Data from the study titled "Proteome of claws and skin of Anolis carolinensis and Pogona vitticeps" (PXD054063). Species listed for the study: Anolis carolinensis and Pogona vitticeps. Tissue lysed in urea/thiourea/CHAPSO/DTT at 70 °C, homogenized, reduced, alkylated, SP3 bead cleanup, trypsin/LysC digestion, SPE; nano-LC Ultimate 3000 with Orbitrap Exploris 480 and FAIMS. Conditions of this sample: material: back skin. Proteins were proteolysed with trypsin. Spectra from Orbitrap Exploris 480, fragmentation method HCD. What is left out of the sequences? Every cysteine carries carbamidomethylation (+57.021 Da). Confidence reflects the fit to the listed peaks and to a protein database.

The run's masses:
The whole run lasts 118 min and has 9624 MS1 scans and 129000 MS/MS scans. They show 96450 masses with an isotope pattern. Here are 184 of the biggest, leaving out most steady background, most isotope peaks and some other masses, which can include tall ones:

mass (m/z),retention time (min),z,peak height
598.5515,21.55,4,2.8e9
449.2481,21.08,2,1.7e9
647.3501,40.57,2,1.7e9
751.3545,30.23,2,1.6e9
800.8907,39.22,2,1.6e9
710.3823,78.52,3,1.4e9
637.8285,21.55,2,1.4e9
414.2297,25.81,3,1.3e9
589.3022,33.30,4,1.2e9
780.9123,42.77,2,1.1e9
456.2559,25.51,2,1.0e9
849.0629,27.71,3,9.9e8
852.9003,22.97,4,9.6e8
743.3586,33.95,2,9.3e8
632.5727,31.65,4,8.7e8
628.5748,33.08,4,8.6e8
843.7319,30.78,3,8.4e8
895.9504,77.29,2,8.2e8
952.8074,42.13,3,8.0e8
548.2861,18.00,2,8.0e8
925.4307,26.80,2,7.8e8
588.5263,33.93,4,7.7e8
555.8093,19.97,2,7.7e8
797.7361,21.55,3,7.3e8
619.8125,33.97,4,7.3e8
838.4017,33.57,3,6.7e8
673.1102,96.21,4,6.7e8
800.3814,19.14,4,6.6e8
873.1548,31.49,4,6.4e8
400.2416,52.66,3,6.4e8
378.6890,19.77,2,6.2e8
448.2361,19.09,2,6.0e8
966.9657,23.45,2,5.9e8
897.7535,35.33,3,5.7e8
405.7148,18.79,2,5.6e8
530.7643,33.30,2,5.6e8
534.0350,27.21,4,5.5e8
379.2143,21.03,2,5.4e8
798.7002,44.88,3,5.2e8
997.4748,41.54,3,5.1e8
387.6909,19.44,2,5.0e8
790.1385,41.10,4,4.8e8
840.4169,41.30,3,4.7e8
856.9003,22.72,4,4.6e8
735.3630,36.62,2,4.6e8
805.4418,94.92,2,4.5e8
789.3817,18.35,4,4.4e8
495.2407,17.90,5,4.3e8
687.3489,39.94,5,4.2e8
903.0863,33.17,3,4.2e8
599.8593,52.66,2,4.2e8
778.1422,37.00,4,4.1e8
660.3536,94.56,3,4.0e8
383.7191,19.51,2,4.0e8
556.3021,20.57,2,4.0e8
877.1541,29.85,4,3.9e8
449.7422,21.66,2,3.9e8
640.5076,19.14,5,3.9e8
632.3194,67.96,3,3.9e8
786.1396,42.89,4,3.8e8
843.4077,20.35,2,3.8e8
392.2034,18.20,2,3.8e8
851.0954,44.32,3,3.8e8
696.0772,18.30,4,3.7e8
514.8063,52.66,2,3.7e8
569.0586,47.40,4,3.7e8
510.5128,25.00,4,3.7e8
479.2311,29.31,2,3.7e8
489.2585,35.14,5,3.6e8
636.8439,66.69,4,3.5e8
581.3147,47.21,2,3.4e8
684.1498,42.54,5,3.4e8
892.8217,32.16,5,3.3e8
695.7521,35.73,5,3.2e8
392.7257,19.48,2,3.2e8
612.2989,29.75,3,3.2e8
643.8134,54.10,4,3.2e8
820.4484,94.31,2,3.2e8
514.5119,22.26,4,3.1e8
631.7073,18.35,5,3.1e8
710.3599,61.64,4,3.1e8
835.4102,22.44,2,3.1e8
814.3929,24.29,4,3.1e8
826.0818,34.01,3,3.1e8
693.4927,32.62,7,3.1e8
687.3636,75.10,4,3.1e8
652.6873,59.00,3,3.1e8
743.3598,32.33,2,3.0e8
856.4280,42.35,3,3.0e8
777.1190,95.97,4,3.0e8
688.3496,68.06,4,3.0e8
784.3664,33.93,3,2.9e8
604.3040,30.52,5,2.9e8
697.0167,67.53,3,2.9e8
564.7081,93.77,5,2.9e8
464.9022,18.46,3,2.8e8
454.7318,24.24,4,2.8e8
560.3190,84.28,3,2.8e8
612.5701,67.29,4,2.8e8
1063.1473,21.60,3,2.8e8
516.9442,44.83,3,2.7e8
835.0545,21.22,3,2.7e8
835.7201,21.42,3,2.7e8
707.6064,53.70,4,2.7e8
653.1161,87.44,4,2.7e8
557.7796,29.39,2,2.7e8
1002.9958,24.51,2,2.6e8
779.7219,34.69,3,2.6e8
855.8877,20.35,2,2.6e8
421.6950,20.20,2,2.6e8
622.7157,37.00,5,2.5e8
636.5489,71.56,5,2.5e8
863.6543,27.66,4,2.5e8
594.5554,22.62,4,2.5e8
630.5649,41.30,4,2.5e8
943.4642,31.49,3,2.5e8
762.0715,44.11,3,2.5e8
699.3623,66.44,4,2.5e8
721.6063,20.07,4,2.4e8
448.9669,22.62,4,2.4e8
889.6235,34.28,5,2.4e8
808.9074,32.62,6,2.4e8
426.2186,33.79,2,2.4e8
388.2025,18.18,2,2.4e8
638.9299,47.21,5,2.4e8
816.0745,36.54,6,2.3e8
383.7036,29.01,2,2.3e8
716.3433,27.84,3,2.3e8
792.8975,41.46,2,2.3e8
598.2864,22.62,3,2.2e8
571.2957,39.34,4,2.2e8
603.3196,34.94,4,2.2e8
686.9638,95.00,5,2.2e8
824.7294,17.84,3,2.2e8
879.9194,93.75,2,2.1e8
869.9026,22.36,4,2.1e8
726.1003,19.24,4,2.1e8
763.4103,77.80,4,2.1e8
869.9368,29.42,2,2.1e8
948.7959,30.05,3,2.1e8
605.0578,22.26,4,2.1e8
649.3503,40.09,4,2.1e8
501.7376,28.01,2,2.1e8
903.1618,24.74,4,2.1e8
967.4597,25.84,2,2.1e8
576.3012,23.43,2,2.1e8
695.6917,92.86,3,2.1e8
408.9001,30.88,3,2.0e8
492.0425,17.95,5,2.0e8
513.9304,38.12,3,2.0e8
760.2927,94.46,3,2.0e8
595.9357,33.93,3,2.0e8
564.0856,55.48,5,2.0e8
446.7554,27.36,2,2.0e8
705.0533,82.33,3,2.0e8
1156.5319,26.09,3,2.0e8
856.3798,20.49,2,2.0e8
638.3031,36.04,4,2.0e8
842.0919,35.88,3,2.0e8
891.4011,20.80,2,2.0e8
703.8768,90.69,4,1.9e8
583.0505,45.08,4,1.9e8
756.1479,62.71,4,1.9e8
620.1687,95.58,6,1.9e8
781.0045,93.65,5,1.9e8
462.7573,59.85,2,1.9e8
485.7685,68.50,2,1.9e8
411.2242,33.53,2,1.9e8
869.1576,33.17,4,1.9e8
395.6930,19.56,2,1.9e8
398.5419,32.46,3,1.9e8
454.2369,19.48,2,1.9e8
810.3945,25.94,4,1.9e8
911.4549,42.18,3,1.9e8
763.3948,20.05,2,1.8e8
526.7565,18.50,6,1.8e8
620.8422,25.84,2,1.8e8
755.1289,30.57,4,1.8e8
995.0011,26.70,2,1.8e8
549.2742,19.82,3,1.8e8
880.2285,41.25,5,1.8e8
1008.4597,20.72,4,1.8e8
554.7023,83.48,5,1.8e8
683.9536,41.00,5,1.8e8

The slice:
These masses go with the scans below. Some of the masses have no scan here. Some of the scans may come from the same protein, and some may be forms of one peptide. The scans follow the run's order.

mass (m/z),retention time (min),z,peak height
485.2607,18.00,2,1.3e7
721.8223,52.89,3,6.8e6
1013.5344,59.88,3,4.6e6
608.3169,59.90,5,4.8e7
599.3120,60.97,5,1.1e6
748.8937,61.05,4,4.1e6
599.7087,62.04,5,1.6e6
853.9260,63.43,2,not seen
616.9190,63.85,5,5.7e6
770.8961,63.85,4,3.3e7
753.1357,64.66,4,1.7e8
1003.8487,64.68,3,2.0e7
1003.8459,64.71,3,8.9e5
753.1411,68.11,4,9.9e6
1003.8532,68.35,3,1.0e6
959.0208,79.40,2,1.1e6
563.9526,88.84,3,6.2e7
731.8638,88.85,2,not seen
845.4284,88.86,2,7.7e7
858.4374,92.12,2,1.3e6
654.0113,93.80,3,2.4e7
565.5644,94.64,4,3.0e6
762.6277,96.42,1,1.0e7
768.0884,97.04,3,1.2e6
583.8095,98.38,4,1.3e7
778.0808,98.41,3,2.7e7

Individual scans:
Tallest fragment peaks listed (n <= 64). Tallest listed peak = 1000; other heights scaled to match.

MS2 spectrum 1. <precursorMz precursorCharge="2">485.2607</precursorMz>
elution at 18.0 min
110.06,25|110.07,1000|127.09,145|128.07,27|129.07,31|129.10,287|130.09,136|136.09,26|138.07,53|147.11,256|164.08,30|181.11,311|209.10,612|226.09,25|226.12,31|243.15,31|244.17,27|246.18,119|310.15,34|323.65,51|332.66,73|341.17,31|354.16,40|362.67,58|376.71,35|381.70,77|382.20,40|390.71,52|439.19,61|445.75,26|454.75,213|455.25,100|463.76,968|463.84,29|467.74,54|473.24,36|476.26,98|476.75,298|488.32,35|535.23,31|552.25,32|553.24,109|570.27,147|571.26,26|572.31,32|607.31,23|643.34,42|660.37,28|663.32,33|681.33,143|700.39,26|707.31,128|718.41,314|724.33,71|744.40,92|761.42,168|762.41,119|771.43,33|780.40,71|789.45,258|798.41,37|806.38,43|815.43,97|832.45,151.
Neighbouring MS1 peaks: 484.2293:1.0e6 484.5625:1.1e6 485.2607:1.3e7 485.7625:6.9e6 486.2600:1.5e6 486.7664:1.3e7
Peak assignments: 147.11 y1, 246.18 y2, 660.37 y5, 761.42 y6, 832.45 y7, 209.10 b2, 310.15 b3, 439.19 b4, 553.24 b5, 724.33 b6, 362.67 b6^2+, 129.10 y1-H2O, 130.09 y1-NH3, 643.34 y5-NH3, 744.40 y6-NH3, 815.43 y7-NH3, 535.23 b5-H2O, 707.31 b6-NH3, 354.16 b6-NH3^2+, 806.38 b7-NH3, 181.11 a2, 476.26 prec-H2O^2+, 476.75 prec-NH3^2+, 110.07 immonium H
Hits:
1) HATENK[Carbamyl]VK (90%)
Source protein: Myosin-4-like (LOC110075058, A0ABM5FMB9)

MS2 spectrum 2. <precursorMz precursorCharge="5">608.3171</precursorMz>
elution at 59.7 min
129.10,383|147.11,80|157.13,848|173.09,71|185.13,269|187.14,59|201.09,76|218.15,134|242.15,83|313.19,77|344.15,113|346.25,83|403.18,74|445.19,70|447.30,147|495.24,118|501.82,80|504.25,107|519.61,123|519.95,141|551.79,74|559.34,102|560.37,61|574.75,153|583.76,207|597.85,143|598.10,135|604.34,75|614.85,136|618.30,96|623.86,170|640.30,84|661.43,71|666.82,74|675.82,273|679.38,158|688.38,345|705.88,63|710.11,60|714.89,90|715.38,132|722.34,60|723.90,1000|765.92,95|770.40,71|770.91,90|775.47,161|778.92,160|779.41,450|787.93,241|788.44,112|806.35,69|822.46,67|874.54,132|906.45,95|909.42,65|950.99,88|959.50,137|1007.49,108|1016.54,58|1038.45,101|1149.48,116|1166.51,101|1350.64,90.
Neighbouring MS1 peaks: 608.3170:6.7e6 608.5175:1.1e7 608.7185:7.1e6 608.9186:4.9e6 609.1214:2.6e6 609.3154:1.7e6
Peak assignments: 147.11 y1, 218.15 y2, 346.25 y3, 447.30 y4, 661.43 y6, 775.47 y7, 874.54 y8, 501.82 y9^2+, 559.34 y10^2+, 623.86 y11^2+, 688.38 y12^2+, 723.90 y13^2+, 787.93 y14^2+, 959.50 y17^2+, 185.13 b2, 313.19 b3, 906.45 b8, 1007.49 b9, 504.25 b9^2+, 618.30 b11^2+, 1350.64 b12, 675.82 b12^2+, 129.10 y1-H2O, 614.85 y11-H2O^2+, 679.38 y12-H2O^2+, 714.89 y13-H2O^2+, 715.38 y13-NH3^2+, 778.92 y14-H2O^2+, 779.41 y14-NH3^2+, 950.99 y17-NH3^2+, 495.24 b9-H2O^2+, 551.79 b10-H2O^2+, 666.82 b12-H2O^2+, 157.13 a2, 173.09 internal EA-CO, 201.09 internal EA, 242.15 internal LQ, 344.15 internal LDD, 445.19 internal TLDD
Hits:
1) ALQEAHQQTLDDLQAEEDKVNTLTKAK (99%)
Source protein: Myosin-4-like (LOC110075058, A0ABM5FMB9)

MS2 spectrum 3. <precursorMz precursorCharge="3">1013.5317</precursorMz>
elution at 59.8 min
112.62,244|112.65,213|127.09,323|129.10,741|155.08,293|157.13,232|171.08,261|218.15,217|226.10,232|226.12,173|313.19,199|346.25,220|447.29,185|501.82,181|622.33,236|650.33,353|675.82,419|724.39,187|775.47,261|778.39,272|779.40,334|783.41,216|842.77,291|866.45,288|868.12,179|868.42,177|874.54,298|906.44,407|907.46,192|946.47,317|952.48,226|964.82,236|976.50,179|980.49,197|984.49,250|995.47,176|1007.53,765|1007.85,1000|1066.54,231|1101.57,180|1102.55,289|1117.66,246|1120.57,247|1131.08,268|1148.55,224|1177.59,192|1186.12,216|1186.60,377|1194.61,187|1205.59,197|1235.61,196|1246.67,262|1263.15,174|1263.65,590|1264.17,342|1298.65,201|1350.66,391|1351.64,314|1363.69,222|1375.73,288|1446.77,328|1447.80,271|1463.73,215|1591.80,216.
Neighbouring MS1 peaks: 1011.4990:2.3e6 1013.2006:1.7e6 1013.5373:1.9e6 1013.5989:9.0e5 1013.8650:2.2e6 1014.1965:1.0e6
Peak assignments: 218.15 y2, 346.25 y3, 447.29 y4, 775.47 y7, 874.54 y8, 501.82 y9^2+, 1117.66 y10, 1375.73 y12, 1446.77 y13, 1066.54 y19^2+, 1194.61 y21^2+, 1263.15 y22^2+, 1298.65 y23^2+, 313.19 b3, 650.33 b6, 778.39 b7, 906.44 b8, 1120.57 b10, 1235.61 b11, 675.82 b12^2+, 1463.73 b13, 1591.80 b14, 129.10 y1-H2O, 779.40 y14-NH3^2+, 1007.53 y18-NH3^2+, 1186.12 y21-NH3^2+, 1102.55 b10-H2O, 157.13 a2, 622.33 a6, 1263.65 y22^2+ 13C
Hits:
1) ALQEAHQQTLDDLQAEEDKVNTLTKAK as its M+1 isotope (98%)
Source protein: Myosin-4-like (LOC110075058, A0ABM5FMB9)

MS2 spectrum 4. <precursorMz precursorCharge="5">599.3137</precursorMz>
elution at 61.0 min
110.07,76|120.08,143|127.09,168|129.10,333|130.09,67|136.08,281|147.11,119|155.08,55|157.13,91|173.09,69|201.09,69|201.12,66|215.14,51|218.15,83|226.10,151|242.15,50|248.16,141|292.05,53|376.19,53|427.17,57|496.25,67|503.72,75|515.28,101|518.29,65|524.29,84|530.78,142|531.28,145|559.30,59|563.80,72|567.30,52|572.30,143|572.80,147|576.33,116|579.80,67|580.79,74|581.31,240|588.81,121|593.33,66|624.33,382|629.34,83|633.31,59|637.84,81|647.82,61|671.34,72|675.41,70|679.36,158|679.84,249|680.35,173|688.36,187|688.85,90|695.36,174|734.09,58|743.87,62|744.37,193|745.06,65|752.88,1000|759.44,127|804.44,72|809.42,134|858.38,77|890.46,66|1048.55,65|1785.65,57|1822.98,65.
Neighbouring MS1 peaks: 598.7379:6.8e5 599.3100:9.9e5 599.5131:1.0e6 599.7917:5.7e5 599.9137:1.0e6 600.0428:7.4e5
Peak assignments: 147.11 y1, 248.16 y2, 576.33 y5, 675.41 y6, 524.29 y9^2+, 588.81 y10^2+, 624.33 y11^2+, 688.36 y12^2+, 804.44 b7, 530.78 b9^2+, 581.31 b10^2+, 637.84 b11^2+, 695.36 b12^2+, 752.88 b13^2+, 809.42 b14^2+, 129.10 y1-H2O, 130.09 y1-NH3, 559.30 y5-NH3, 515.28 y9-H2O^2+, 579.80 y10-H2O^2+, 679.36 y12-H2O^2+, 679.84 y12-NH3^2+, 572.30 b10-H2O^2+, 572.80 b10-NH3^2+, 629.34 b11-NH3^2+, 743.87 b13-H2O^2+, 744.37 b13-NH3^2+, 173.09 internal EA-CO, 201.09 internal EA, 215.14 internal TL, 242.15 internal LQ, 110.07 immonium H, 531.28 b9^2+ 13C
Hits:
1) [Delta:H(2)C(2)]-KALQEAHQQTLDDLQAEEDKVNTLTK (40%)
Source protein: Myosin-4-like (LOC110075058, A0ABM5FMB9), if the peptide is right

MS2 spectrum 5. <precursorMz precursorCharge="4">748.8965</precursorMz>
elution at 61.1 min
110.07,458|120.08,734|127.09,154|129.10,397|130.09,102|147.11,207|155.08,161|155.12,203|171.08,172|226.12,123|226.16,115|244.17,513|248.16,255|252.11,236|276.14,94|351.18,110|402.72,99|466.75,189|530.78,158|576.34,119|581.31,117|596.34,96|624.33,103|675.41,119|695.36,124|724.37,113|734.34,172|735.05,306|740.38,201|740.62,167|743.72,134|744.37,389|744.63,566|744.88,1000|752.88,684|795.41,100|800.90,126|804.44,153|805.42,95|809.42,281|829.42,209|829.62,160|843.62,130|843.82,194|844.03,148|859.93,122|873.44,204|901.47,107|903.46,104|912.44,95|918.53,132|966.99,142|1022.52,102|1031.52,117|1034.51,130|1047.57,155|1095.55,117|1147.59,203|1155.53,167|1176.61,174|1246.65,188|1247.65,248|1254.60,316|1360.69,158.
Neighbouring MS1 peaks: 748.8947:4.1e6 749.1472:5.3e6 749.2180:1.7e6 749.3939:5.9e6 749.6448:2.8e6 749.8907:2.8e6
Peak assignments: 147.11 y1, 248.16 y2, 576.34 y5, 675.41 y6, 918.53 y8, 1047.57 y9, 1176.61 y10, 1247.65 y11, 624.33 y11^2+, 859.93 y15^2+, 966.99 y17^2+, 155.12 b1, 226.16 b2, 596.34 b5, 804.44 b7, 402.72 b7^2+, 466.75 b8^2+, 530.78 b9^2+, 581.31 b10^2+, 695.36 b12^2+, 752.88 b13^2+, 809.42 b14^2+, 873.44 b15^2+, 129.10 y1-H2O, 130.09 y1-NH3, 1022.52 y18-NH3^2+, 800.90 b14-NH3^2+, 744.63 prec-NH3^4+, 110.07 immonium H, 744.88 prec-NH3^4+ 13C
Hits:
1) [Delta:H(2)C(2)]-KALQEAHQQTLDDLQAEEDKVNTLTK (90%)
Source protein: Myosin-4-like (LOC110075058, A0ABM5FMB9)

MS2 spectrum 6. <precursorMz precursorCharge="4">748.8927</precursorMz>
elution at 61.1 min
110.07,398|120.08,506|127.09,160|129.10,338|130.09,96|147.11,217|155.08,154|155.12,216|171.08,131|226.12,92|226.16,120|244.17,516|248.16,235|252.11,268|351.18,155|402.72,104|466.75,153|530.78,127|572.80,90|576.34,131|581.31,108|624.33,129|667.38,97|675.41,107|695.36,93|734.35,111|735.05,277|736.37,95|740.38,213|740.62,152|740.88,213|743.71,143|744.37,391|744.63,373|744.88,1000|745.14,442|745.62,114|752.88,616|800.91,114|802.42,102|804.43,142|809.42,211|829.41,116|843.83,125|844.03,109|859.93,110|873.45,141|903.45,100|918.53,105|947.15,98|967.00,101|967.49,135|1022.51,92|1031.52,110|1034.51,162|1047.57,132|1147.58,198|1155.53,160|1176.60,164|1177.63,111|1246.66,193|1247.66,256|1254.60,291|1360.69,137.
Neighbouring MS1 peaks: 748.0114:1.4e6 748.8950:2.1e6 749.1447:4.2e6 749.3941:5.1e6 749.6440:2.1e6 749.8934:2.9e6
Same precursor as scan 5 and at about the same time. The peaks in common include that scan's y6, y8, y9, y10, y11, y11^2+, y15^2+ and y17^2+.
Peak assignments: 147.11 y1, 248.16 y2, 576.34 y5, 675.41 y6, 918.53 y8, 1047.57 y9, 1176.60 y10, 1247.66 y11, 624.33 y11^2+, 802.42 y14^2+, 859.93 y15^2+, 967.00 y17^2+, 155.12 b1, 226.16 b2, 667.38 b6, 804.43 b7, 402.72 b7^2+, 466.75 b8^2+, 530.78 b9^2+, 581.31 b10^2+, 695.36 b12^2+, 752.88 b13^2+, 809.42 b14^2+, 873.45 b15^2+, 129.10 y1-H2O, 130.09 y1-NH3, 1022.51 y18-NH3^2+, 572.80 b10-NH3^2+, 800.91 b14-NH3^2+, 744.63 prec-NH3^4+, 110.07 immonium H, 744.88 prec-NH3^4+ 13C, 745.14 prec-NH3^4+ 13C2
Hits:
1) [Delta:H(2)C(2)]-KALQEAHQQTLDDLQAEEDKVNTLTK (90%)
Source protein: Myosin-4-like (LOC110075058, A0ABM5FMB9)

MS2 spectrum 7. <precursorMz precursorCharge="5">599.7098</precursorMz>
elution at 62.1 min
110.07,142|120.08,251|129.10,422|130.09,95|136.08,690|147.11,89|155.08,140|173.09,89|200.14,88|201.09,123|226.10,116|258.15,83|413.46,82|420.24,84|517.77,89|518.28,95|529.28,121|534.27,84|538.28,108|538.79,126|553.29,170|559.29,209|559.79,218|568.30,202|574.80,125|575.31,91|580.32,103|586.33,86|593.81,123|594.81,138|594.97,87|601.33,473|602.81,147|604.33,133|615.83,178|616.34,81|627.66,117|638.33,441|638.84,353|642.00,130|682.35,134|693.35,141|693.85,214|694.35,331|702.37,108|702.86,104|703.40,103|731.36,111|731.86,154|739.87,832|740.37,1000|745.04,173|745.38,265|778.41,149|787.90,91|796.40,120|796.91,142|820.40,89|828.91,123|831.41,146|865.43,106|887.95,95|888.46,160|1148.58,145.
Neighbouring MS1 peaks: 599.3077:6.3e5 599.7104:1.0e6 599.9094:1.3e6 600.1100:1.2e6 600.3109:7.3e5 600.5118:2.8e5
Peak assignments: 147.11 y1, 604.33 y5, 703.40 y6, 538.28 y9^2+, 602.81 y10^2+, 638.33 y11^2+, 200.14 b2, 778.41 b7, 517.77 b9^2+, 568.30 b10^2+, 682.35 b12^2+, 739.87 b13^2+, 796.40 b14^2+, 129.10 y1-H2O, 130.09 y1-NH3, 258.15 y2-H2O, 586.33 y5-H2O, 529.28 y9-H2O^2+, 593.81 y10-H2O^2+, 693.35 y12-H2O^2+, 693.85 y12-NH3^2+, 888.46 b8-H2O, 559.29 b10-H2O^2+, 559.79 b10-NH3^2+, 615.83 b11-H2O^2+, 731.36 b13-NH3^2+, 787.90 b14-NH3^2+, 110.07 immonium H, 518.28 b9^2+ 13C, 694.35 y12-NH3^2+ 13C, 731.86 b13-NH3^2+ 13C, 740.37 b13^2+ 13C, 796.91 b14^2+ 13C
Hits:
1) KALQEAHQQTLDDLQAEEDKVNTLT[Formyl]K (75%)
2) KALQEAHQQTLDDLQAEEDKVNT[Formyl]LTK (15%)
The fragments leave the site open.
Source protein: Myosin-4-like (LOC110075058, A0ABM5FMB9)

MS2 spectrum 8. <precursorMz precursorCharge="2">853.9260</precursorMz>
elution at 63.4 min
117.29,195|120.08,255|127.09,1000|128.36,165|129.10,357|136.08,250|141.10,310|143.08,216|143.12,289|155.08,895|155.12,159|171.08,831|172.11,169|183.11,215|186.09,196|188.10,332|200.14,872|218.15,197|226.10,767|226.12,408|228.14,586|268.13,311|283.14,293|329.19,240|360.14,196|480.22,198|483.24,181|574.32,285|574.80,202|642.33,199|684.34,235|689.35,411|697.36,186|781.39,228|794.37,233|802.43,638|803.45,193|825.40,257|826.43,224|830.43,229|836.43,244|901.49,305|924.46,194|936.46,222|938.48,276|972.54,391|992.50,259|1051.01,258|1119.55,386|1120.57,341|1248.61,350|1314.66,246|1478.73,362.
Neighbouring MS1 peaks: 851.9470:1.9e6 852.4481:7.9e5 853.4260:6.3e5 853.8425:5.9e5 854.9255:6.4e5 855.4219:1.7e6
Peak assignments: 218.15 y2, 574.32 y5, 689.35 y6, 802.43 y7, 901.49 y8, 972.54 y9, 1119.55 y10, 1248.61 y11, 1478.73 y13, 228.14 b2, 329.19 b3, 129.10 y1-H2O, 200.14 a2, 360.14 internal TEE
Hits:
1) NLTEEM[Oxidation]AVLDENIAK as its M+1 isotope (99%)
Source protein: Myosin-4-like (LOC110075058, A0ABM5FMB9)

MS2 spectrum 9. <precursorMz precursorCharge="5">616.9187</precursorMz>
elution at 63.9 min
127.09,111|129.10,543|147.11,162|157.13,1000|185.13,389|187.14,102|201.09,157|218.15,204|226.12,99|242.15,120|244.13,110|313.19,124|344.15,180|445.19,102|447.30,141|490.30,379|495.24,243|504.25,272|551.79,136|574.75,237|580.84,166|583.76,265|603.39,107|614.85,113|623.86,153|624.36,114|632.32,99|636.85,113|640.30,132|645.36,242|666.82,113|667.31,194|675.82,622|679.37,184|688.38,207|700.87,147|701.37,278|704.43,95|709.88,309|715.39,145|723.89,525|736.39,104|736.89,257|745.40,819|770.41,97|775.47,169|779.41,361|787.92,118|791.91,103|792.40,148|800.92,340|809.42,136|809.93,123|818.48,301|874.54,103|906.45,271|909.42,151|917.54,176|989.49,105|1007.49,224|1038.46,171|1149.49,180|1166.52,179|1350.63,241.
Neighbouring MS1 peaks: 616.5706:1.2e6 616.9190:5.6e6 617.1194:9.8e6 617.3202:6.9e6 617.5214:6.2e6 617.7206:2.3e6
Relative to scan 2, the neutral mass is about 43.01 Da heavier. Recurring here: scan 2's b3, b8, b9, b9^2+, b12, b12^2+, y1 and y2. Shifted by that mass, divided by the ion's charge: scan 2's y4 to 490.30, y6 to 704.43, y7 to 818.48, y8 to 917.54, y10^2+ to 580.84.
Peak assignments: 147.11 y1, 218.15 y2, 490.30 y4, 603.39 y5, 704.43 y6, 818.48 y7, 917.54 y8, 580.84 y10^2+, 645.36 y11^2+, 709.88 y12^2+, 745.40 y13^2+, 185.13 b2, 313.19 b3, 906.45 b8, 1007.49 b9, 504.25 b9^2+, 1350.63 b12, 675.82 b12^2+, 129.10 y1-H2O, 636.85 y11-NH3^2+, 700.87 y12-H2O^2+, 701.37 y12-NH3^2+, 736.39 y13-H2O^2+, 736.89 y13-NH3^2+, 800.92 y14-NH3^2+, 632.32 b6-H2O, 989.49 b9-H2O, 495.24 b9-H2O^2+, 551.79 b10-H2O^2+, 666.82 b12-H2O^2+, 667.31 b12-NH3^2+, 157.13 a2, 201.09 internal EA, 242.15 internal LQ, 244.13 internal DK, 344.15 internal LDD
Hits:
1) ALQEAHQQTLDDLQAEEDKVNTLTK[Carbamyl]AK (85%)
Source protein: Myosin-4-like (LOC110075058, A0ABM5FMB9)

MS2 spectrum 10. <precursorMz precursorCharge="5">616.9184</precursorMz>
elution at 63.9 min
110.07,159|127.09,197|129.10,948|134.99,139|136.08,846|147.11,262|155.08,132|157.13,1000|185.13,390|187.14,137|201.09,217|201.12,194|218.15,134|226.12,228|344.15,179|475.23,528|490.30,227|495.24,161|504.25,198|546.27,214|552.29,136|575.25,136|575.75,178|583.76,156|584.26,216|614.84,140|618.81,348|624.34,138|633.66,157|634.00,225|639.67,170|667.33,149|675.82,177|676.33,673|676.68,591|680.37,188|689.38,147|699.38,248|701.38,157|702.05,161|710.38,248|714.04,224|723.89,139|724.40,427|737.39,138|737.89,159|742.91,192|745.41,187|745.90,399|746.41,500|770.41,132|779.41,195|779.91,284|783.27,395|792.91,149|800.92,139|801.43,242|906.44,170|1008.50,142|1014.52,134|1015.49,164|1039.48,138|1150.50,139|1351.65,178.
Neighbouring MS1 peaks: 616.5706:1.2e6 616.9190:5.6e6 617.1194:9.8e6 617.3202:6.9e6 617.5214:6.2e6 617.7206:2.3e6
Peak assignments: 147.11 y1, 218.15 y2, 490.30 y4, 745.41 y13^2+, 185.13 b2, 906.44 b8, 504.25 b9^2+, 675.82 b12^2+, 129.10 y1-H2O, 201.12 y2-NH3, 701.38 y12-NH3^2+, 800.92 y14-NH3^2+, 495.24 b9-H2O^2+, 157.13 a2, 344.15 internal LDD, 110.07 immonium H, 801.43 y14-NH3^2+ 13C
Hits:
1) ALQEAHQQTLDDLQAEEDKVNTLTK[Carbamyl]AK (30%)
Source protein: Myosin-4-like (LOC110075058, A0ABM5FMB9), if the peptide is right

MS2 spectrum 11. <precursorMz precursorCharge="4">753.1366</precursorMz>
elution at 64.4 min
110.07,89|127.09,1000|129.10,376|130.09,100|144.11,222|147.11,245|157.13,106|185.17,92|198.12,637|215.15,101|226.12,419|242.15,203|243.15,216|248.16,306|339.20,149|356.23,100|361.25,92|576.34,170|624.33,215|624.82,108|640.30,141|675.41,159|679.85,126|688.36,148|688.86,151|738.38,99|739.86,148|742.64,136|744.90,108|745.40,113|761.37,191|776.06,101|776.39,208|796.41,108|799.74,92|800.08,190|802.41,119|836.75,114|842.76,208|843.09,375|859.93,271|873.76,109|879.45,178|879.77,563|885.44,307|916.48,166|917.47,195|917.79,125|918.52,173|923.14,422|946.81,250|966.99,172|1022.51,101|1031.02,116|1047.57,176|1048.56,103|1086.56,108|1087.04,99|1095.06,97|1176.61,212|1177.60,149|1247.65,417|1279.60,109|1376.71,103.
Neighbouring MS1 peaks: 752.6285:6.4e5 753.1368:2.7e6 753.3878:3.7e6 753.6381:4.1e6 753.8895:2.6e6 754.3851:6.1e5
Compared with scan 5, this peptide measures about 16.96 Da heavier. Recurring here: scan 5's y6, y8, y9, y10, y11, y11^2+, y15^2+ and y17^2+. Shifted by that mass, divided by the ion's charge: that scan's b13^2+ to 761.37.
Peak assignments: 147.11 y1, 248.16 y2, 361.25 y3, 576.34 y5, 675.41 y6, 918.52 y8, 1047.57 y9, 1176.61 y10, 1247.65 y11, 624.33 y11^2+, 688.36 y12^2+, 744.90 y13^2+, 802.41 y14^2+, 859.93 y15^2+, 916.48 y16^2+, 966.99 y17^2+, 1031.02 y18^2+, 1095.06 y19^2+, 776.06 y20^3+, 799.74 y21^3+, 842.76 y22^3+, 885.44 y23^3+, 923.14 y24^3+, 946.81 y25^3+, 243.15 b2, 356.23 b3, 761.37 b13^2+, 917.47 b16^2+, 129.10 y1-H2O, 130.09 y1-NH3, 679.85 y12-NH3^2+, 1022.51 y18-NH3^2+, 226.12 b2-NH3, 339.20 b3-NH3, 144.11 a1, 215.15 a2, 242.15 internal LQ, 110.07 immonium H, 688.86 y12^2+ 13C, 745.40 y13^2+ 13C, 776.39 y20^3+ 13C, 800.08 y21^3+ 13C, 843.09 y22^3+ 13C
Hits:
1) K[Carbamyl]ALQEAHQQTLDDLQAEEDKVNTLTK (85%)
Source protein: Myosin-4-like (LOC110075058, A0ABM5FMB9)

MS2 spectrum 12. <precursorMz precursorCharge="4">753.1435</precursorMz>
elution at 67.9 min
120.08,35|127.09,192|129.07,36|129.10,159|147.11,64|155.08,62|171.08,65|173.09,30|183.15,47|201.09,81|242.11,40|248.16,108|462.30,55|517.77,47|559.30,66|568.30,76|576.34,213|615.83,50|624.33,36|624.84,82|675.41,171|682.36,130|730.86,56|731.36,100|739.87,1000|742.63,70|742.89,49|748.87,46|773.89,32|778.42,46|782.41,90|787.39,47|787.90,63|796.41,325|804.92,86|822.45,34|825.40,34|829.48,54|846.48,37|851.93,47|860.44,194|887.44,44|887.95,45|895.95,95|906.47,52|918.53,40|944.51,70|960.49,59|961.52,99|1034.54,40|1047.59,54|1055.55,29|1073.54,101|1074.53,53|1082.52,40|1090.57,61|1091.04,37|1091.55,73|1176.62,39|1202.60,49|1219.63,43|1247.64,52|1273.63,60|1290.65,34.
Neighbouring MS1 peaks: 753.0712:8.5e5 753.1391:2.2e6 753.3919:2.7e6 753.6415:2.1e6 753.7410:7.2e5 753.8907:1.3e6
The same precursor as scan 11, but 4 min later. A modification may sit on another residue here, which would move the fragments between the two sites. Recurring here: scan 11's y1, y2, y5 and y6.
Peak assignments: 147.11 y1, 248.16 y2, 462.30 y4, 576.34 y5, 675.41 y6, 961.52 y8, 1090.57 y9, 1219.63 y10, 1290.65 y11, 778.42 b7, 906.47 b8, 1034.54 b9, 517.77 b9^2+, 568.30 b10^2+, 624.84 b11^2+, 682.36 b12^2+, 739.87 b13^2+, 796.41 b14^2+, 860.44 b15^2+, 895.95 b16^2+, 960.49 b17^2+, 1082.52 b19^2+, 129.10 y1-H2O, 829.48 y7-NH3, 944.51 y8-NH3, 1073.54 y9-NH3, 1202.60 y10-NH3, 1273.63 y11-NH3, 624.33 b6-NH3, 615.83 b11-H2O^2+, 730.86 b13-H2O^2+, 731.36 b13-NH3^2+, 787.39 b14-H2O^2+, 787.90 b14-NH3^2+, 851.93 b15-NH3^2+, 887.44 b16-NH3^2+, 173.09 internal EA-CO, 201.09 internal EA
Hits:
1) KALQEAHQQTLDDLQAEEDK[Carbamyl]VNTLTK (90%)
Source protein: Myosin-4-like (LOC110075058, A0ABM5FMB9)

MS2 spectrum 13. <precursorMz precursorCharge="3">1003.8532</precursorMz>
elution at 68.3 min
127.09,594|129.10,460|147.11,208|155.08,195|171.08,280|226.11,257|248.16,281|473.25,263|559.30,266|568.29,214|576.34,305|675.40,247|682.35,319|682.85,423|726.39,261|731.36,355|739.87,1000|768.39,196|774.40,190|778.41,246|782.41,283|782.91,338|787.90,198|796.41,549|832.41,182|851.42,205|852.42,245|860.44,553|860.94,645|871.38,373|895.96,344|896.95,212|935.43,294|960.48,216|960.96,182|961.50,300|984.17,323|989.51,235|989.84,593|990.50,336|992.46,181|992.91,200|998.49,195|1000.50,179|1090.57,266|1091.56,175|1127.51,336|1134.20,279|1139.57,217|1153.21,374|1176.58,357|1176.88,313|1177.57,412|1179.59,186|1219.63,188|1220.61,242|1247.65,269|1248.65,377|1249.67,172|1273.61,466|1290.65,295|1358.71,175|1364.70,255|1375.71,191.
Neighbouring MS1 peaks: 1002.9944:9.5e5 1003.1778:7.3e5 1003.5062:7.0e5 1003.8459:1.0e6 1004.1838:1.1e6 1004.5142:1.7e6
The same neutral mass as scan 12, in a different charge state and at about the same time. Recurring here: that scan's b17^2+, y1, y2, y5, y6, y9, y10 and y11.
Peak assignments: 147.11 y1, 248.16 y2, 576.34 y5, 675.40 y6, 1090.57 y9, 1219.63 y10, 1290.65 y11, 1220.61 y21^2+, 778.41 b7, 568.29 b10^2+, 1248.65 b11, 682.35 b12^2+, 739.87 b13^2+, 796.41 b14^2+, 860.44 b15^2+, 895.96 b16^2+, 960.48 b17^2+, 129.10 y1-H2O, 1273.61 y11-NH3, 1176.58 y20-NH3^2+, 559.30 b10-H2O^2+, 731.36 b13-NH3^2+, 787.90 b14-NH3^2+, 851.42 b15-H2O^2+, 682.85 b12^2+ 13C, 860.94 b15^2+ 13C
Hits:
1) KALQEAHQQTLDDLQAEEDK[Carbamyl]VNTLTK (85%)
Source protein: Myosin-4-like (LOC110075058, A0ABM5FMB9)

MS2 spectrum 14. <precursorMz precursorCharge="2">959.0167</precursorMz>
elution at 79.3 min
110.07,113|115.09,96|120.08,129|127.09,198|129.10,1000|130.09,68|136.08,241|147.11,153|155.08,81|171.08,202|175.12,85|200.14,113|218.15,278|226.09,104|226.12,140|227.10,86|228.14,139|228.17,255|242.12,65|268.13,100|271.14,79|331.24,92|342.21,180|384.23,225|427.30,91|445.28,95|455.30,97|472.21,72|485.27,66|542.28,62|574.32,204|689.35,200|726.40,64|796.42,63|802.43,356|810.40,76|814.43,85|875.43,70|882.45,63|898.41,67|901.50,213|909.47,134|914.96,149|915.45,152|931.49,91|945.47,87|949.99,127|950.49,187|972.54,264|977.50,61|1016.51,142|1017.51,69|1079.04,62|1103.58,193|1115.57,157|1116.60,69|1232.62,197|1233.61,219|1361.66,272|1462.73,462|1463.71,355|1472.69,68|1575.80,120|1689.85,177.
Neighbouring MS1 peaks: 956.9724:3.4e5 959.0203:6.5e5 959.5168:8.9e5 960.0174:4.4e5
Peak assignments: 147.11 y1, 218.15 y2, 331.24 y3, 445.28 y4, 574.32 y5, 689.35 y6, 802.43 y7, 901.50 y8, 972.54 y9, 1103.58 y10, 1232.62 y11, 1361.66 y12, 1462.73 y13, 1575.80 y14, 1689.85 y15, 909.47 y16^2+, 228.17 b2, 342.21 b3, 455.30 b4, 814.43 b7, 945.47 b8, 1016.51 b9, 1115.57 b10, 129.10 y1-H2O, 130.09 y1-NH3, 200.14 y2-H2O, 796.42 b7-H2O, 427.30 a4, 949.99 prec-H2O^2+, 950.49 prec-NH3^2+, 228.14 internal NL, 472.21 internal LDEN
Hits:
1) VKNLTEEMAVLDENIAK (90%)
Source protein: Myosin-4-like (LOC110075058, A0ABM5FMB9)

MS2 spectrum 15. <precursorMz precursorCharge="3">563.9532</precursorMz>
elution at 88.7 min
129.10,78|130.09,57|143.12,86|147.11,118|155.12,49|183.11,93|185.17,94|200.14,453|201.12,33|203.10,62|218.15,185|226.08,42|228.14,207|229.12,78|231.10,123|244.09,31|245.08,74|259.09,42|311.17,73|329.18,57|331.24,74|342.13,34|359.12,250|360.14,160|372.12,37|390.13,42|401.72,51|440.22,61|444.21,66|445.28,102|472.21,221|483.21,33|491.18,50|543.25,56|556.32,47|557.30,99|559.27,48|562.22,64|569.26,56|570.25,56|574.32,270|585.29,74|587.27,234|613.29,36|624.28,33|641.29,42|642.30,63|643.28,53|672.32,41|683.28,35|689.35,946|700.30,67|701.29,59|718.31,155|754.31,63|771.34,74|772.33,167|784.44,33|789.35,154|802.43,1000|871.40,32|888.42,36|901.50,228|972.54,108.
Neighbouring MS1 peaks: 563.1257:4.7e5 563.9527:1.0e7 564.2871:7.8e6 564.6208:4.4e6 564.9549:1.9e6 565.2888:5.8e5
Relative to scan 14, this peptide measures about 227.18 Da lighter. Shared peaks include scan 14's y2, y3, y4, y5, y6, y7, y8 and y9. Shifted by that mass: scan 14's b9 to 789.35 (b7 here).
Peak assignments: 147.11 y1, 218.15 y2, 331.24 y3, 445.28 y4, 574.32 y5, 689.35 y6, 802.43 y7, 401.72 y7^2+, 901.50 y8, 972.54 y9, 228.14 b2, 329.18 b3, 587.27 b5, 718.31 b6, 789.35 b7, 888.42 b8, 129.10 y1-H2O, 130.09 y1-NH3, 201.12 y2-NH3, 557.30 y5-NH3, 672.32 y6-NH3, 311.17 b3-H2O, 440.22 b4-H2O, 569.26 b5-H2O, 570.25 b5-NH3, 700.30 b6-H2O, 771.34 b7-H2O, 772.33 b7-NH3, 200.14 a2, 203.10 internal TE-CO, 226.08 internal EN-H2O, 229.12 internal LD, 231.10 internal TE, 244.09 internal EN, 245.08 internal DE, 259.09 internal EE, 342.13 internal TEE-H2O, 359.12 internal DEN, 360.14 internal TEE, 372.12 internal EEM-H2O, 390.13 internal EEM, 472.21 internal LDEN, 491.18 internal TEEM
Hits:
1) NLTEEMAVLDENIAK (99%)
Source protein: Myosin-4-like (LOC110075058, A0ABM5FMB9)

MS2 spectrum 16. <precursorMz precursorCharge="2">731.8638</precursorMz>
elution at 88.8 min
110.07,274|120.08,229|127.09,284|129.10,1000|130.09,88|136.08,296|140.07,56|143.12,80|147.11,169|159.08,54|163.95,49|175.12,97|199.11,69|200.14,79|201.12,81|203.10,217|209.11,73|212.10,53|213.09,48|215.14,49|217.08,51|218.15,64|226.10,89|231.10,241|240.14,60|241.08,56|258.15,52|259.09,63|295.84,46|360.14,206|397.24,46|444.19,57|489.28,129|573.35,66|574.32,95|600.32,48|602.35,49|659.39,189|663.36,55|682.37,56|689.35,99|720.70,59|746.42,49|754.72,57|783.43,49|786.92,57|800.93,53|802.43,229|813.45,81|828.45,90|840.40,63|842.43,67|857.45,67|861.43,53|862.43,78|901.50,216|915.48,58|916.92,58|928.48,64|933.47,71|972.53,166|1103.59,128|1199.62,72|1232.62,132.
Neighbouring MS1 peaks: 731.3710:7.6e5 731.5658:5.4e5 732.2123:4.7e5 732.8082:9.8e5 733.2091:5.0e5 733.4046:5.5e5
Relative to scan 15, this peptide measures about 227.12 Da lighter. The peaks in common include scan 15's y1, y2, y5, y6, y7 and y8. Shifted by that mass: that scan's b5 to 360.14 (b3 here).
Peak assignments: 147.11 y1, 218.15 y2, 574.32 y5, 689.35 y6, 802.43 y7, 901.50 y8, 1103.59 y10, 1232.62 y11, 231.10 b2, 360.14 b3, 129.10 y1-H2O, 130.09 y1-NH3, 200.14 y2-H2O, 201.12 y2-NH3, 213.09 b2-H2O, 203.10 a2
Hits:
1) TEEMAVLDENIAK (99%)
Source protein: Myosin-4-like (LOC110075058, A0ABM5FMB9)

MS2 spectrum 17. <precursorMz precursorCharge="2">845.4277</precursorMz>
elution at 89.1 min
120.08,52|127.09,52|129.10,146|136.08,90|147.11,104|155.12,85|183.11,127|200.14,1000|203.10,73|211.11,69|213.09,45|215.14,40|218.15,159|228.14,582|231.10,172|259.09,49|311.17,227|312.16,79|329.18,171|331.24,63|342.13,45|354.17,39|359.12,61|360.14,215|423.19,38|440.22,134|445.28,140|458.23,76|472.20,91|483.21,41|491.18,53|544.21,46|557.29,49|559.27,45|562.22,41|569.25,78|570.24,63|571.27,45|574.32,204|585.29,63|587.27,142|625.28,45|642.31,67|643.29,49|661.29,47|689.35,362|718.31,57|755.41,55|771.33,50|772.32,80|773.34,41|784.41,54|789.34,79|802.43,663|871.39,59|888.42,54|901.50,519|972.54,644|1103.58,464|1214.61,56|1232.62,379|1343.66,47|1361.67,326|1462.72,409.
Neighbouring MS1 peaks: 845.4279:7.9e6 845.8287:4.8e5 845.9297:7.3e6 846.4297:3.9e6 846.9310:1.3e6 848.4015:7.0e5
The same neutral mass as scan 15, in a different charge state and at about the same time. Shared peaks include scan 15's y2, y3, y4, y5, y6, y7, y8 and y9.
Peak assignments: 147.11 y1, 218.15 y2, 331.24 y3, 445.28 y4, 574.32 y5, 689.35 y6, 802.43 y7, 901.50 y8, 972.54 y9, 1103.58 y10, 1232.62 y11, 1361.67 y12, 1462.72 y13, 228.14 b2, 329.18 b3, 458.23 b4, 587.27 b5, 718.31 b6, 789.34 b7, 888.42 b8, 129.10 y1-H2O, 557.29 y5-NH3, 1214.61 y11-H2O, 1343.66 y12-H2O, 211.11 b2-NH3, 311.17 b3-H2O, 312.16 b3-NH3, 440.22 b4-H2O, 569.25 b5-H2O, 570.24 b5-NH3, 771.33 b7-H2O, 772.32 b7-NH3, 871.39 b8-NH3, 200.14 a2, 559.27 a5, 203.10 internal TE-CO, 213.09 internal TE-H2O, 215.14 internal LT, 231.10 internal TE, 259.09 internal EE, 342.13 internal TEE-H2O, 359.12 internal DEN, 360.14 internal TEE, 472.20 internal LDEN, 491.18 internal TEEM
Hits:
1) NLTEEMAVLDENIAK (99%)
Source protein: Myosin-4-like (LOC110075058, A0ABM5FMB9)

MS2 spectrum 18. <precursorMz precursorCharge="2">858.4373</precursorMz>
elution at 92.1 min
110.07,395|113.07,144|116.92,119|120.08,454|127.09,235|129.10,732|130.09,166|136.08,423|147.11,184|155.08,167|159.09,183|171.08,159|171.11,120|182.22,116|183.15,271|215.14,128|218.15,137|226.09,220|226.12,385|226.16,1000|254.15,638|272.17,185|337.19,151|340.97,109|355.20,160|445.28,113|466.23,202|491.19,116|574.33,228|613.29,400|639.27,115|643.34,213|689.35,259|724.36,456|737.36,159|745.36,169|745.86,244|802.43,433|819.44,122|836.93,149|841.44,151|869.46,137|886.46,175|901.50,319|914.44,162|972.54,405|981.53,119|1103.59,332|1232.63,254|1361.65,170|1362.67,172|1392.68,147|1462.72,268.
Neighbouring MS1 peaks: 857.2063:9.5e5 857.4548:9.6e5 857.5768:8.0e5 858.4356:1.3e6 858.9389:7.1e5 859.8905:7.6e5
Relative to scan 17, the neutral mass is about 26.02 Da heavier. Recurring here: scan 17's y6, y7, y8, y9, y10, y11, y12 and y13. Moved by the same mass: scan 17's b2 to 254.15, b3 to 355.20, b5 to 613.29, b8 to 914.44.
Peak assignments: 147.11 y1, 218.15 y2, 445.28 y4, 574.33 y5, 689.35 y6, 802.43 y7, 901.50 y8, 972.54 y9, 1103.59 y10, 1232.63 y11, 1361.65 y12, 1462.72 y13, 254.15 b2, 355.20 b3, 613.29 b5, 914.44 b8, 129.10 y1-H2O, 130.09 y1-NH3, 337.19 b3-H2O, 466.23 b4-H2O, 113.07 a1, 226.16 a2, 215.14 internal LT, 491.19 internal TEEM, 1362.67 y12 13C
Hits:
1) [Delta:H(2)C(2)]-NLTEEMAVLDENIAK (85%)
Source protein: Myosin-4-like (LOC110075058, A0ABM5FMB9)

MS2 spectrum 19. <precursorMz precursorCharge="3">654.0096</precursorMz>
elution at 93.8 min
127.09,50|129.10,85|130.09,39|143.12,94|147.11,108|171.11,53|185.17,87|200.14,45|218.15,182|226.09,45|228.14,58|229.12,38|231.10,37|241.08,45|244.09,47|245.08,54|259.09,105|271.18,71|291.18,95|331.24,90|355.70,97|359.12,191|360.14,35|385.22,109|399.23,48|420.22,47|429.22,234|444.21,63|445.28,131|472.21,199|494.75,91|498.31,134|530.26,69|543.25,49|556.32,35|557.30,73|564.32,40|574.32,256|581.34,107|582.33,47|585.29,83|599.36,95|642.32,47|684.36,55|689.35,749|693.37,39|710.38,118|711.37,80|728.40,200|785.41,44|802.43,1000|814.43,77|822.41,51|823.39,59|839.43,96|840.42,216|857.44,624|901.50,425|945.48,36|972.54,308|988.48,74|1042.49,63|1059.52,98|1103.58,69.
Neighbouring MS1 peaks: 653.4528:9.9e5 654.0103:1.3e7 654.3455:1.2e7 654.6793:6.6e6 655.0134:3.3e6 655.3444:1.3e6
Against scan 14, this peptide measures about 42.99 Da heavier. Recurring here: that scan's y3, y4, y5, y6, y7, y8, y9 and y10. Shifted by that mass: scan 14's b8 to 988.48, b9 to 1059.52.
Peak assignments: 147.11 y1, 218.15 y2, 331.24 y3, 445.28 y4, 574.32 y5, 689.35 y6, 802.43 y7, 901.50 y8, 972.54 y9, 1103.58 y10, 271.18 b2, 385.22 b3, 498.31 b4, 599.36 b5, 728.40 b6, 857.44 b7, 429.22 b7^2+, 988.48 b8, 494.75 b8^2+, 1059.52 b9, 530.26 b9^2+, 129.10 y1-H2O, 130.09 y1-NH3, 200.14 y2-H2O, 556.32 y5-H2O, 557.30 y5-NH3, 785.41 y7-NH3, 127.09 b2-H2O^2+, 581.34 b5-H2O, 582.33 b5-NH3, 291.18 b5-H2O^2+, 710.38 b6-H2O, 711.37 b6-NH3, 355.70 b6-H2O^2+, 839.43 b7-H2O, 840.42 b7-NH3, 420.22 b7-H2O^2+, 1042.49 b9-NH3, 143.12 internal AV-CO, 171.11 internal AV, 228.14 internal NL, 229.12 internal LD, 231.10 internal TE, 241.08 internal EE-H2O, 244.09 internal EN, 245.08 internal DE, 259.09 internal EE, 359.12 internal DEN, 472.21 internal LDEN
Hits:
1) [Carbamyl]-VKNLTEEMAVLDENIAK (85%)
Source protein: Myosin-4-like (LOC110075058, A0ABM5FMB9)

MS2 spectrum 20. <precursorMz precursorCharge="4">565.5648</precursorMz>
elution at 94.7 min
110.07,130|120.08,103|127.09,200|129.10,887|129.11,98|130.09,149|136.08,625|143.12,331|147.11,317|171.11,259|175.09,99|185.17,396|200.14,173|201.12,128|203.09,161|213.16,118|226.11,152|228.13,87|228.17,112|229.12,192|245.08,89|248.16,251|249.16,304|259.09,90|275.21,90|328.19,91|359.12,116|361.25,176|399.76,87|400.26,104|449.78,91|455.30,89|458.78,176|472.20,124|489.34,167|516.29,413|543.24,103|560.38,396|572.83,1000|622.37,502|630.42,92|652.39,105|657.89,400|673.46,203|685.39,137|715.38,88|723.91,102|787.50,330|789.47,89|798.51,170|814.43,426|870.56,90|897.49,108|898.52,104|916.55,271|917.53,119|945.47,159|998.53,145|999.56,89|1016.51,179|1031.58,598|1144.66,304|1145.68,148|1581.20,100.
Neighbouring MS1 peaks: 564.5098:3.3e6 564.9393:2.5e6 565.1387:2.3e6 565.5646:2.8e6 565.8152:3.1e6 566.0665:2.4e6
Relative to scan 14, the neutral mass is about 342.21 Da heavier. The peaks in common include that scan's b2, b4, b7, b8, b9 and y1. Moved by the same mass: scan 14's y3 to 673.46 (y6 here), y4 to 787.50 (y7 here), y5 to 916.55 (y8 here), y6 to 1031.58 (y9 here), y7 to 1144.66 (y10 here).
Peak assignments: 147.11 y1, 248.16 y2, 361.25 y3, 489.34 y4, 560.38 y5, 673.46 y6, 787.50 y7, 916.55 y8, 458.78 y8^2+, 1031.58 y9, 516.29 y9^2+, 1144.66 y10, 572.83 y10^2+, 622.37 y11^2+, 657.89 y12^2+, 228.17 b2, 455.30 b4, 685.39 b6, 814.43 b7, 945.47 b8, 1016.51 b9, 129.10 y1-H2O, 130.09 y1-NH3, 449.78 y8-H2O^2+, 143.12 internal AV-CO, 171.11 internal AV, 175.09 internal MA-CO, 185.17 internal VL-CO, 200.14 internal AK, 201.12 internal LD-CO, 203.09 internal MA, 213.16 internal VL, 229.12 internal LD, 245.08 internal DE, 259.09 internal EE, 328.19 internal VLD, 359.12 internal DEN, 472.20 internal LDEN
Hits:
1) VKNLTEEMAVLDENIAKLTK (99%)
Source protein: Myosin-4-like (LOC110075058, A0ABM5FMB9)

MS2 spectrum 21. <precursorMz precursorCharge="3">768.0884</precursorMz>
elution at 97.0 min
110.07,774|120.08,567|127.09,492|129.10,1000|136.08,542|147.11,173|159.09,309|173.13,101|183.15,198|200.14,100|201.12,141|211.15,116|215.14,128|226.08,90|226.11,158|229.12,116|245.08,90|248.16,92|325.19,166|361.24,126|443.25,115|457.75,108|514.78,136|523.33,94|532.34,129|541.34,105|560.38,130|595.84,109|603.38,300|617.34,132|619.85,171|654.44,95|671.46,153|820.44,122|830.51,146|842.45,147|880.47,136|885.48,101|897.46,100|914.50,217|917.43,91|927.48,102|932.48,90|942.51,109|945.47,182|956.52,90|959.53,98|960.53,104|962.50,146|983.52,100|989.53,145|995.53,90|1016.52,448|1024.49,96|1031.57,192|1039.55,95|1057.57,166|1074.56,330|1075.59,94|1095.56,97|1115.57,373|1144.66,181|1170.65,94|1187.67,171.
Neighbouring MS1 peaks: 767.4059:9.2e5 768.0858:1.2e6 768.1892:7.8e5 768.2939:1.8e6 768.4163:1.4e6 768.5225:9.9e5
Compared with scan 20, the neutral mass is about 43.01 Da heavier. Recurring here: scan 20's b8, b9, y1, y2 and y3. Shifted by that mass: scan 20's y4 to 532.34, y5 to 603.38, y7 to 830.51, y10 to 1187.67.
Peak assignments: 147.11 y1, 248.16 y2, 361.24 y3, 532.34 y4, 603.38 y5, 830.51 y7, 1074.56 y9, 1187.67 y10, 945.47 b8, 1016.52 b9, 1115.57 b10, 129.10 y1-H2O, 1057.57 y9-NH3, 1170.65 y10-NH3, 211.15 b2-NH3, 325.19 b3-NH3, 962.50 b17-H2O^2+
Hits:
1) VKNLTEEMAVLDENIAK[Carbamyl]LTK (90%)
Source protein: Myosin-4-like (LOC110075058, A0ABM5FMB9)

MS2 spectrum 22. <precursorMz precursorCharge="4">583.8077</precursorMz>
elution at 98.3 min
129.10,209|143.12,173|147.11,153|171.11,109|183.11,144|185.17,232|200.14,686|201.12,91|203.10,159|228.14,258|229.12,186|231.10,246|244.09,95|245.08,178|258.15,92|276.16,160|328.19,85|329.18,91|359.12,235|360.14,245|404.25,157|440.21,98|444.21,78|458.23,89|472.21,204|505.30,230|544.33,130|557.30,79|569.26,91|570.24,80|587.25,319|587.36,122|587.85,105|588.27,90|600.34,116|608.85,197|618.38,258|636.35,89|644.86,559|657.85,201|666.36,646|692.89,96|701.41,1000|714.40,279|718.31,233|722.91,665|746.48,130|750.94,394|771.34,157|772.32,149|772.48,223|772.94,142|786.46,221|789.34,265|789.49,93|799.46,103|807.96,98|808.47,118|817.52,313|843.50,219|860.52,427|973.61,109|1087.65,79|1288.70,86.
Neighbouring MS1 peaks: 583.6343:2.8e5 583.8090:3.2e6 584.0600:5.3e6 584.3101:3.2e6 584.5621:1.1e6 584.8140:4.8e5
Compared with scan 17, this peptide measures about 642.36 Da heavier. Recurring here: scan 17's b2, b3, b4, b6 and y1. Shifted by that mass: that scan's y2 to 860.52 (y7 here), y3 to 973.61 (y8 here), y4 to 1087.65 (y9 here).
Peak assignments: 147.11 y1, 276.16 y2, 404.25 y3, 505.30 y4, 618.38 y5, 860.52 y7, 973.61 y8, 1087.65 y9, 544.33 y9^2+, 608.85 y10^2+, 666.36 y11^2+, 722.91 y12^2+, 807.96 y14^2+, 228.14 b2, 329.18 b3, 458.23 b4, 718.31 b6, 129.10 y1-H2O, 258.15 y2-H2O, 843.50 y7-NH3, 600.34 y10-NH3^2+, 657.85 y11-NH3^2+, 714.40 y12-NH3^2+, 440.21 b4-H2O, 569.26 b5-H2O, 570.24 b5-NH3, 771.34 b7-H2O, 772.32 b7-NH3, 200.14 a2, 143.12 internal AV-CO, 171.11 internal AV, 201.12 internal LD-CO, 203.10 internal TE-CO, 229.12 internal LD, 231.10 internal TE, 244.09 internal EN, 245.08 internal DE, 328.19 internal VLD, 359.12 internal DEN, 360.14 internal TEE, 472.21 internal LDEN, 808.47 y14^2+ 13C
Hits:
1) NLTEEMAVLDENIAK[Carbamyl]LTKEK (80%)
Source protein: Myosin-4-like (LOC110075058, A0ABM5FMB9), if the peptide is right

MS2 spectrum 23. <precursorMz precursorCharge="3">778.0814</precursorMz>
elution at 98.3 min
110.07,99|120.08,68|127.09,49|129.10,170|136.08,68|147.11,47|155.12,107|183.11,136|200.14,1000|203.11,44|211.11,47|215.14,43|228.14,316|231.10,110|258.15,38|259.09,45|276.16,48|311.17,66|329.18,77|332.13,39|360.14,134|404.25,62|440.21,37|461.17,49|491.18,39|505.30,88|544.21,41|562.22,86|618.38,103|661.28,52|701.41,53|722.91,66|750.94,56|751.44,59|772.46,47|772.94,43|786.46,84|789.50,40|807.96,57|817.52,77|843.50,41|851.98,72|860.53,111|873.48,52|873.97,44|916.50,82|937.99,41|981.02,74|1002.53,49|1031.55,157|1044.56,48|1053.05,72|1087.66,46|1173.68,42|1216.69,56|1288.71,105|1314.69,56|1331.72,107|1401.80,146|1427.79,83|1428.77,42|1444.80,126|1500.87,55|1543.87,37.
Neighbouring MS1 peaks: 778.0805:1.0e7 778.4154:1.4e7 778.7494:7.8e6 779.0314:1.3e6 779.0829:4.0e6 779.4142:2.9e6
Compared with scan 17, the neutral mass is about 642.38 Da heavier. Shared peaks include scan 17's b2, b3 and y1. Moved by the same mass: scan 17's y2 to 860.53 (y7 here), y4 to 1087.66 (y9 here), y5 to 1216.69 (y10 here), y6 to 1331.72 (y11 here), y7 to 1444.80 (y12 here).
Peak assignments: 147.11 y1, 276.16 y2, 404.25 y3, 505.30 y4, 618.38 y5, 789.50 y6, 860.53 y7, 1087.66 y9, 1216.69 y10, 1331.72 y11, 1444.80 y12, 722.91 y12^2+, 1543.87 y13, 807.96 y14^2+, 873.48 y15^2+, 1002.53 y17^2+, 1053.05 y18^2+, 228.14 b2, 329.18 b3, 129.10 y1-H2O, 258.15 y2-H2O, 772.46 y6-NH3, 843.50 y7-NH3, 1314.69 y11-NH3, 1427.79 y12-NH3, 211.11 b2-NH3, 311.17 b3-H2O, 440.21 b4-H2O, 200.14 a2, 203.11 internal TE-CO, 215.14 internal LT, 231.10 internal TE, 259.09 internal EE, 332.13 internal EMA, 360.14 internal TEE, 461.17 internal EEMA, 491.18 internal TEEM
Hits:
1) NLTEEMAVLDENIAK[Carbamyl]LTKEK (90%)
Source protein: Myosin-4-like (LOC110075058, A0ABM5FMB9)

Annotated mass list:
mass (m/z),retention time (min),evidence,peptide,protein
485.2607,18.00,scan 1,HATENK[Carbamyl]VK,Myosin-4-like (A0ABM5FMB9)
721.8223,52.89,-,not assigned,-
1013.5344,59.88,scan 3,ALQEAHQQTLDDLQAEEDKVNTLTKAK as its M+1 isotope,Myosin-4-like (A0ABM5FMB9)
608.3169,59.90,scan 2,ALQEAHQQTLDDLQAEEDKVNTLTKAK,Myosin-4-like (A0ABM5FMB9)
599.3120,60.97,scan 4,[Delta:H(2)C(2)]-KALQEAHQQTLDDLQAEEDKVNTLTK (only a guess),"Myosin-4-like (A0ABM5FMB9), if the peptide is right"
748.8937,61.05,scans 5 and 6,[Delta:H(2)C(2)]-KALQEAHQQTLDDLQAEEDKVNTLTK,Myosin-4-like (A0ABM5FMB9)
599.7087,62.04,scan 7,KALQEAHQQTLDDLQAEEDKVNTLT[Formyl]K (site uncertain),Myosin-4-like (A0ABM5FMB9)
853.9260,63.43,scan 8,NLTEEM[Oxidation]AVLDENIAK as its M+1 isotope,Myosin-4-like (A0ABM5FMB9)
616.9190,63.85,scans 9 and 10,ALQEAHQQTLDDLQAEEDKVNTLTK[Carbamyl]AK,Myosin-4-like (A0ABM5FMB9)
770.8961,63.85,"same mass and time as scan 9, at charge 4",ALQEAHQQTLDDLQAEEDKVNTLTK[Carbamyl]AK,Myosin-4-like (A0ABM5FMB9)
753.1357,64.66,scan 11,K[Carbamyl]ALQEAHQQTLDDLQAEEDKVNTLTK,Myosin-4-like (A0ABM5FMB9)
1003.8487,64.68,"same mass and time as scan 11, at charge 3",K[Carbamyl]ALQEAHQQTLDDLQAEEDKVNTLTK,Myosin-4-like (A0ABM5FMB9)
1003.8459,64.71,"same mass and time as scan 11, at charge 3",K[Carbamyl]ALQEAHQQTLDDLQAEEDKVNTLTK,Myosin-4-like (A0ABM5FMB9)
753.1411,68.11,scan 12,KALQEAHQQTLDDLQAEEDK[Carbamyl]VNTLTK,Myosin-4-like (A0ABM5FMB9)
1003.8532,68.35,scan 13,KALQEAHQQTLDDLQAEEDK[Carbamyl]VNTLTK,Myosin-4-like (A0ABM5FMB9)
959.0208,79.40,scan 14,VKNLTEEMAVLDENIAK,Myosin-4-like (A0ABM5FMB9)
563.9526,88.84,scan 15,NLTEEMAVLDENIAK,Myosin-4-like (A0ABM5FMB9)
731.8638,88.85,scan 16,TEEMAVLDENIAK,Myosin-4-like (A0ABM5FMB9)
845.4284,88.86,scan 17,NLTEEMAVLDENIAK,Myosin-4-like (A0ABM5FMB9)
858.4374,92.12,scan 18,[Delta:H(2)C(2)]-NLTEEMAVLDENIAK,Myosin-4-like (A0ABM5FMB9)
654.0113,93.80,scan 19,[Carbamyl]-VKNLTEEMAVLDENIAK,Myosin-4-like (A0ABM5FMB9)
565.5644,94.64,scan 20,VKNLTEEMAVLDENIAKLTK,Myosin-4-like (A0ABM5FMB9)
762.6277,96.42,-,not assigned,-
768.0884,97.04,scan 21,VKNLTEEMAVLDENIAK[Carbamyl]LTK,Myosin-4-like (A0ABM5FMB9)
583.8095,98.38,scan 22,NLTEEMAVLDENIAK[Carbamyl]LTKEK (uncertain),"Myosin-4-like (A0ABM5FMB9), if the peptide is right"
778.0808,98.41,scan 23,NLTEEMAVLDENIAK[Carbamyl]LTKEK,Myosin-4-like (A0ABM5FMB9)

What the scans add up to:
- Scans 1, 2, 3, 5, 6, 7, 8, 9, 11, 12, 13, 14, 15, 16, 17, 18, 19, 20, 21 and 23: 8 peptides of Myosin-4-like (LOC110075058, A0ABM5FMB9). These scans cover residues 970-1025 of its 1936 residues. Scans 4, 10 and 22 may belong here too.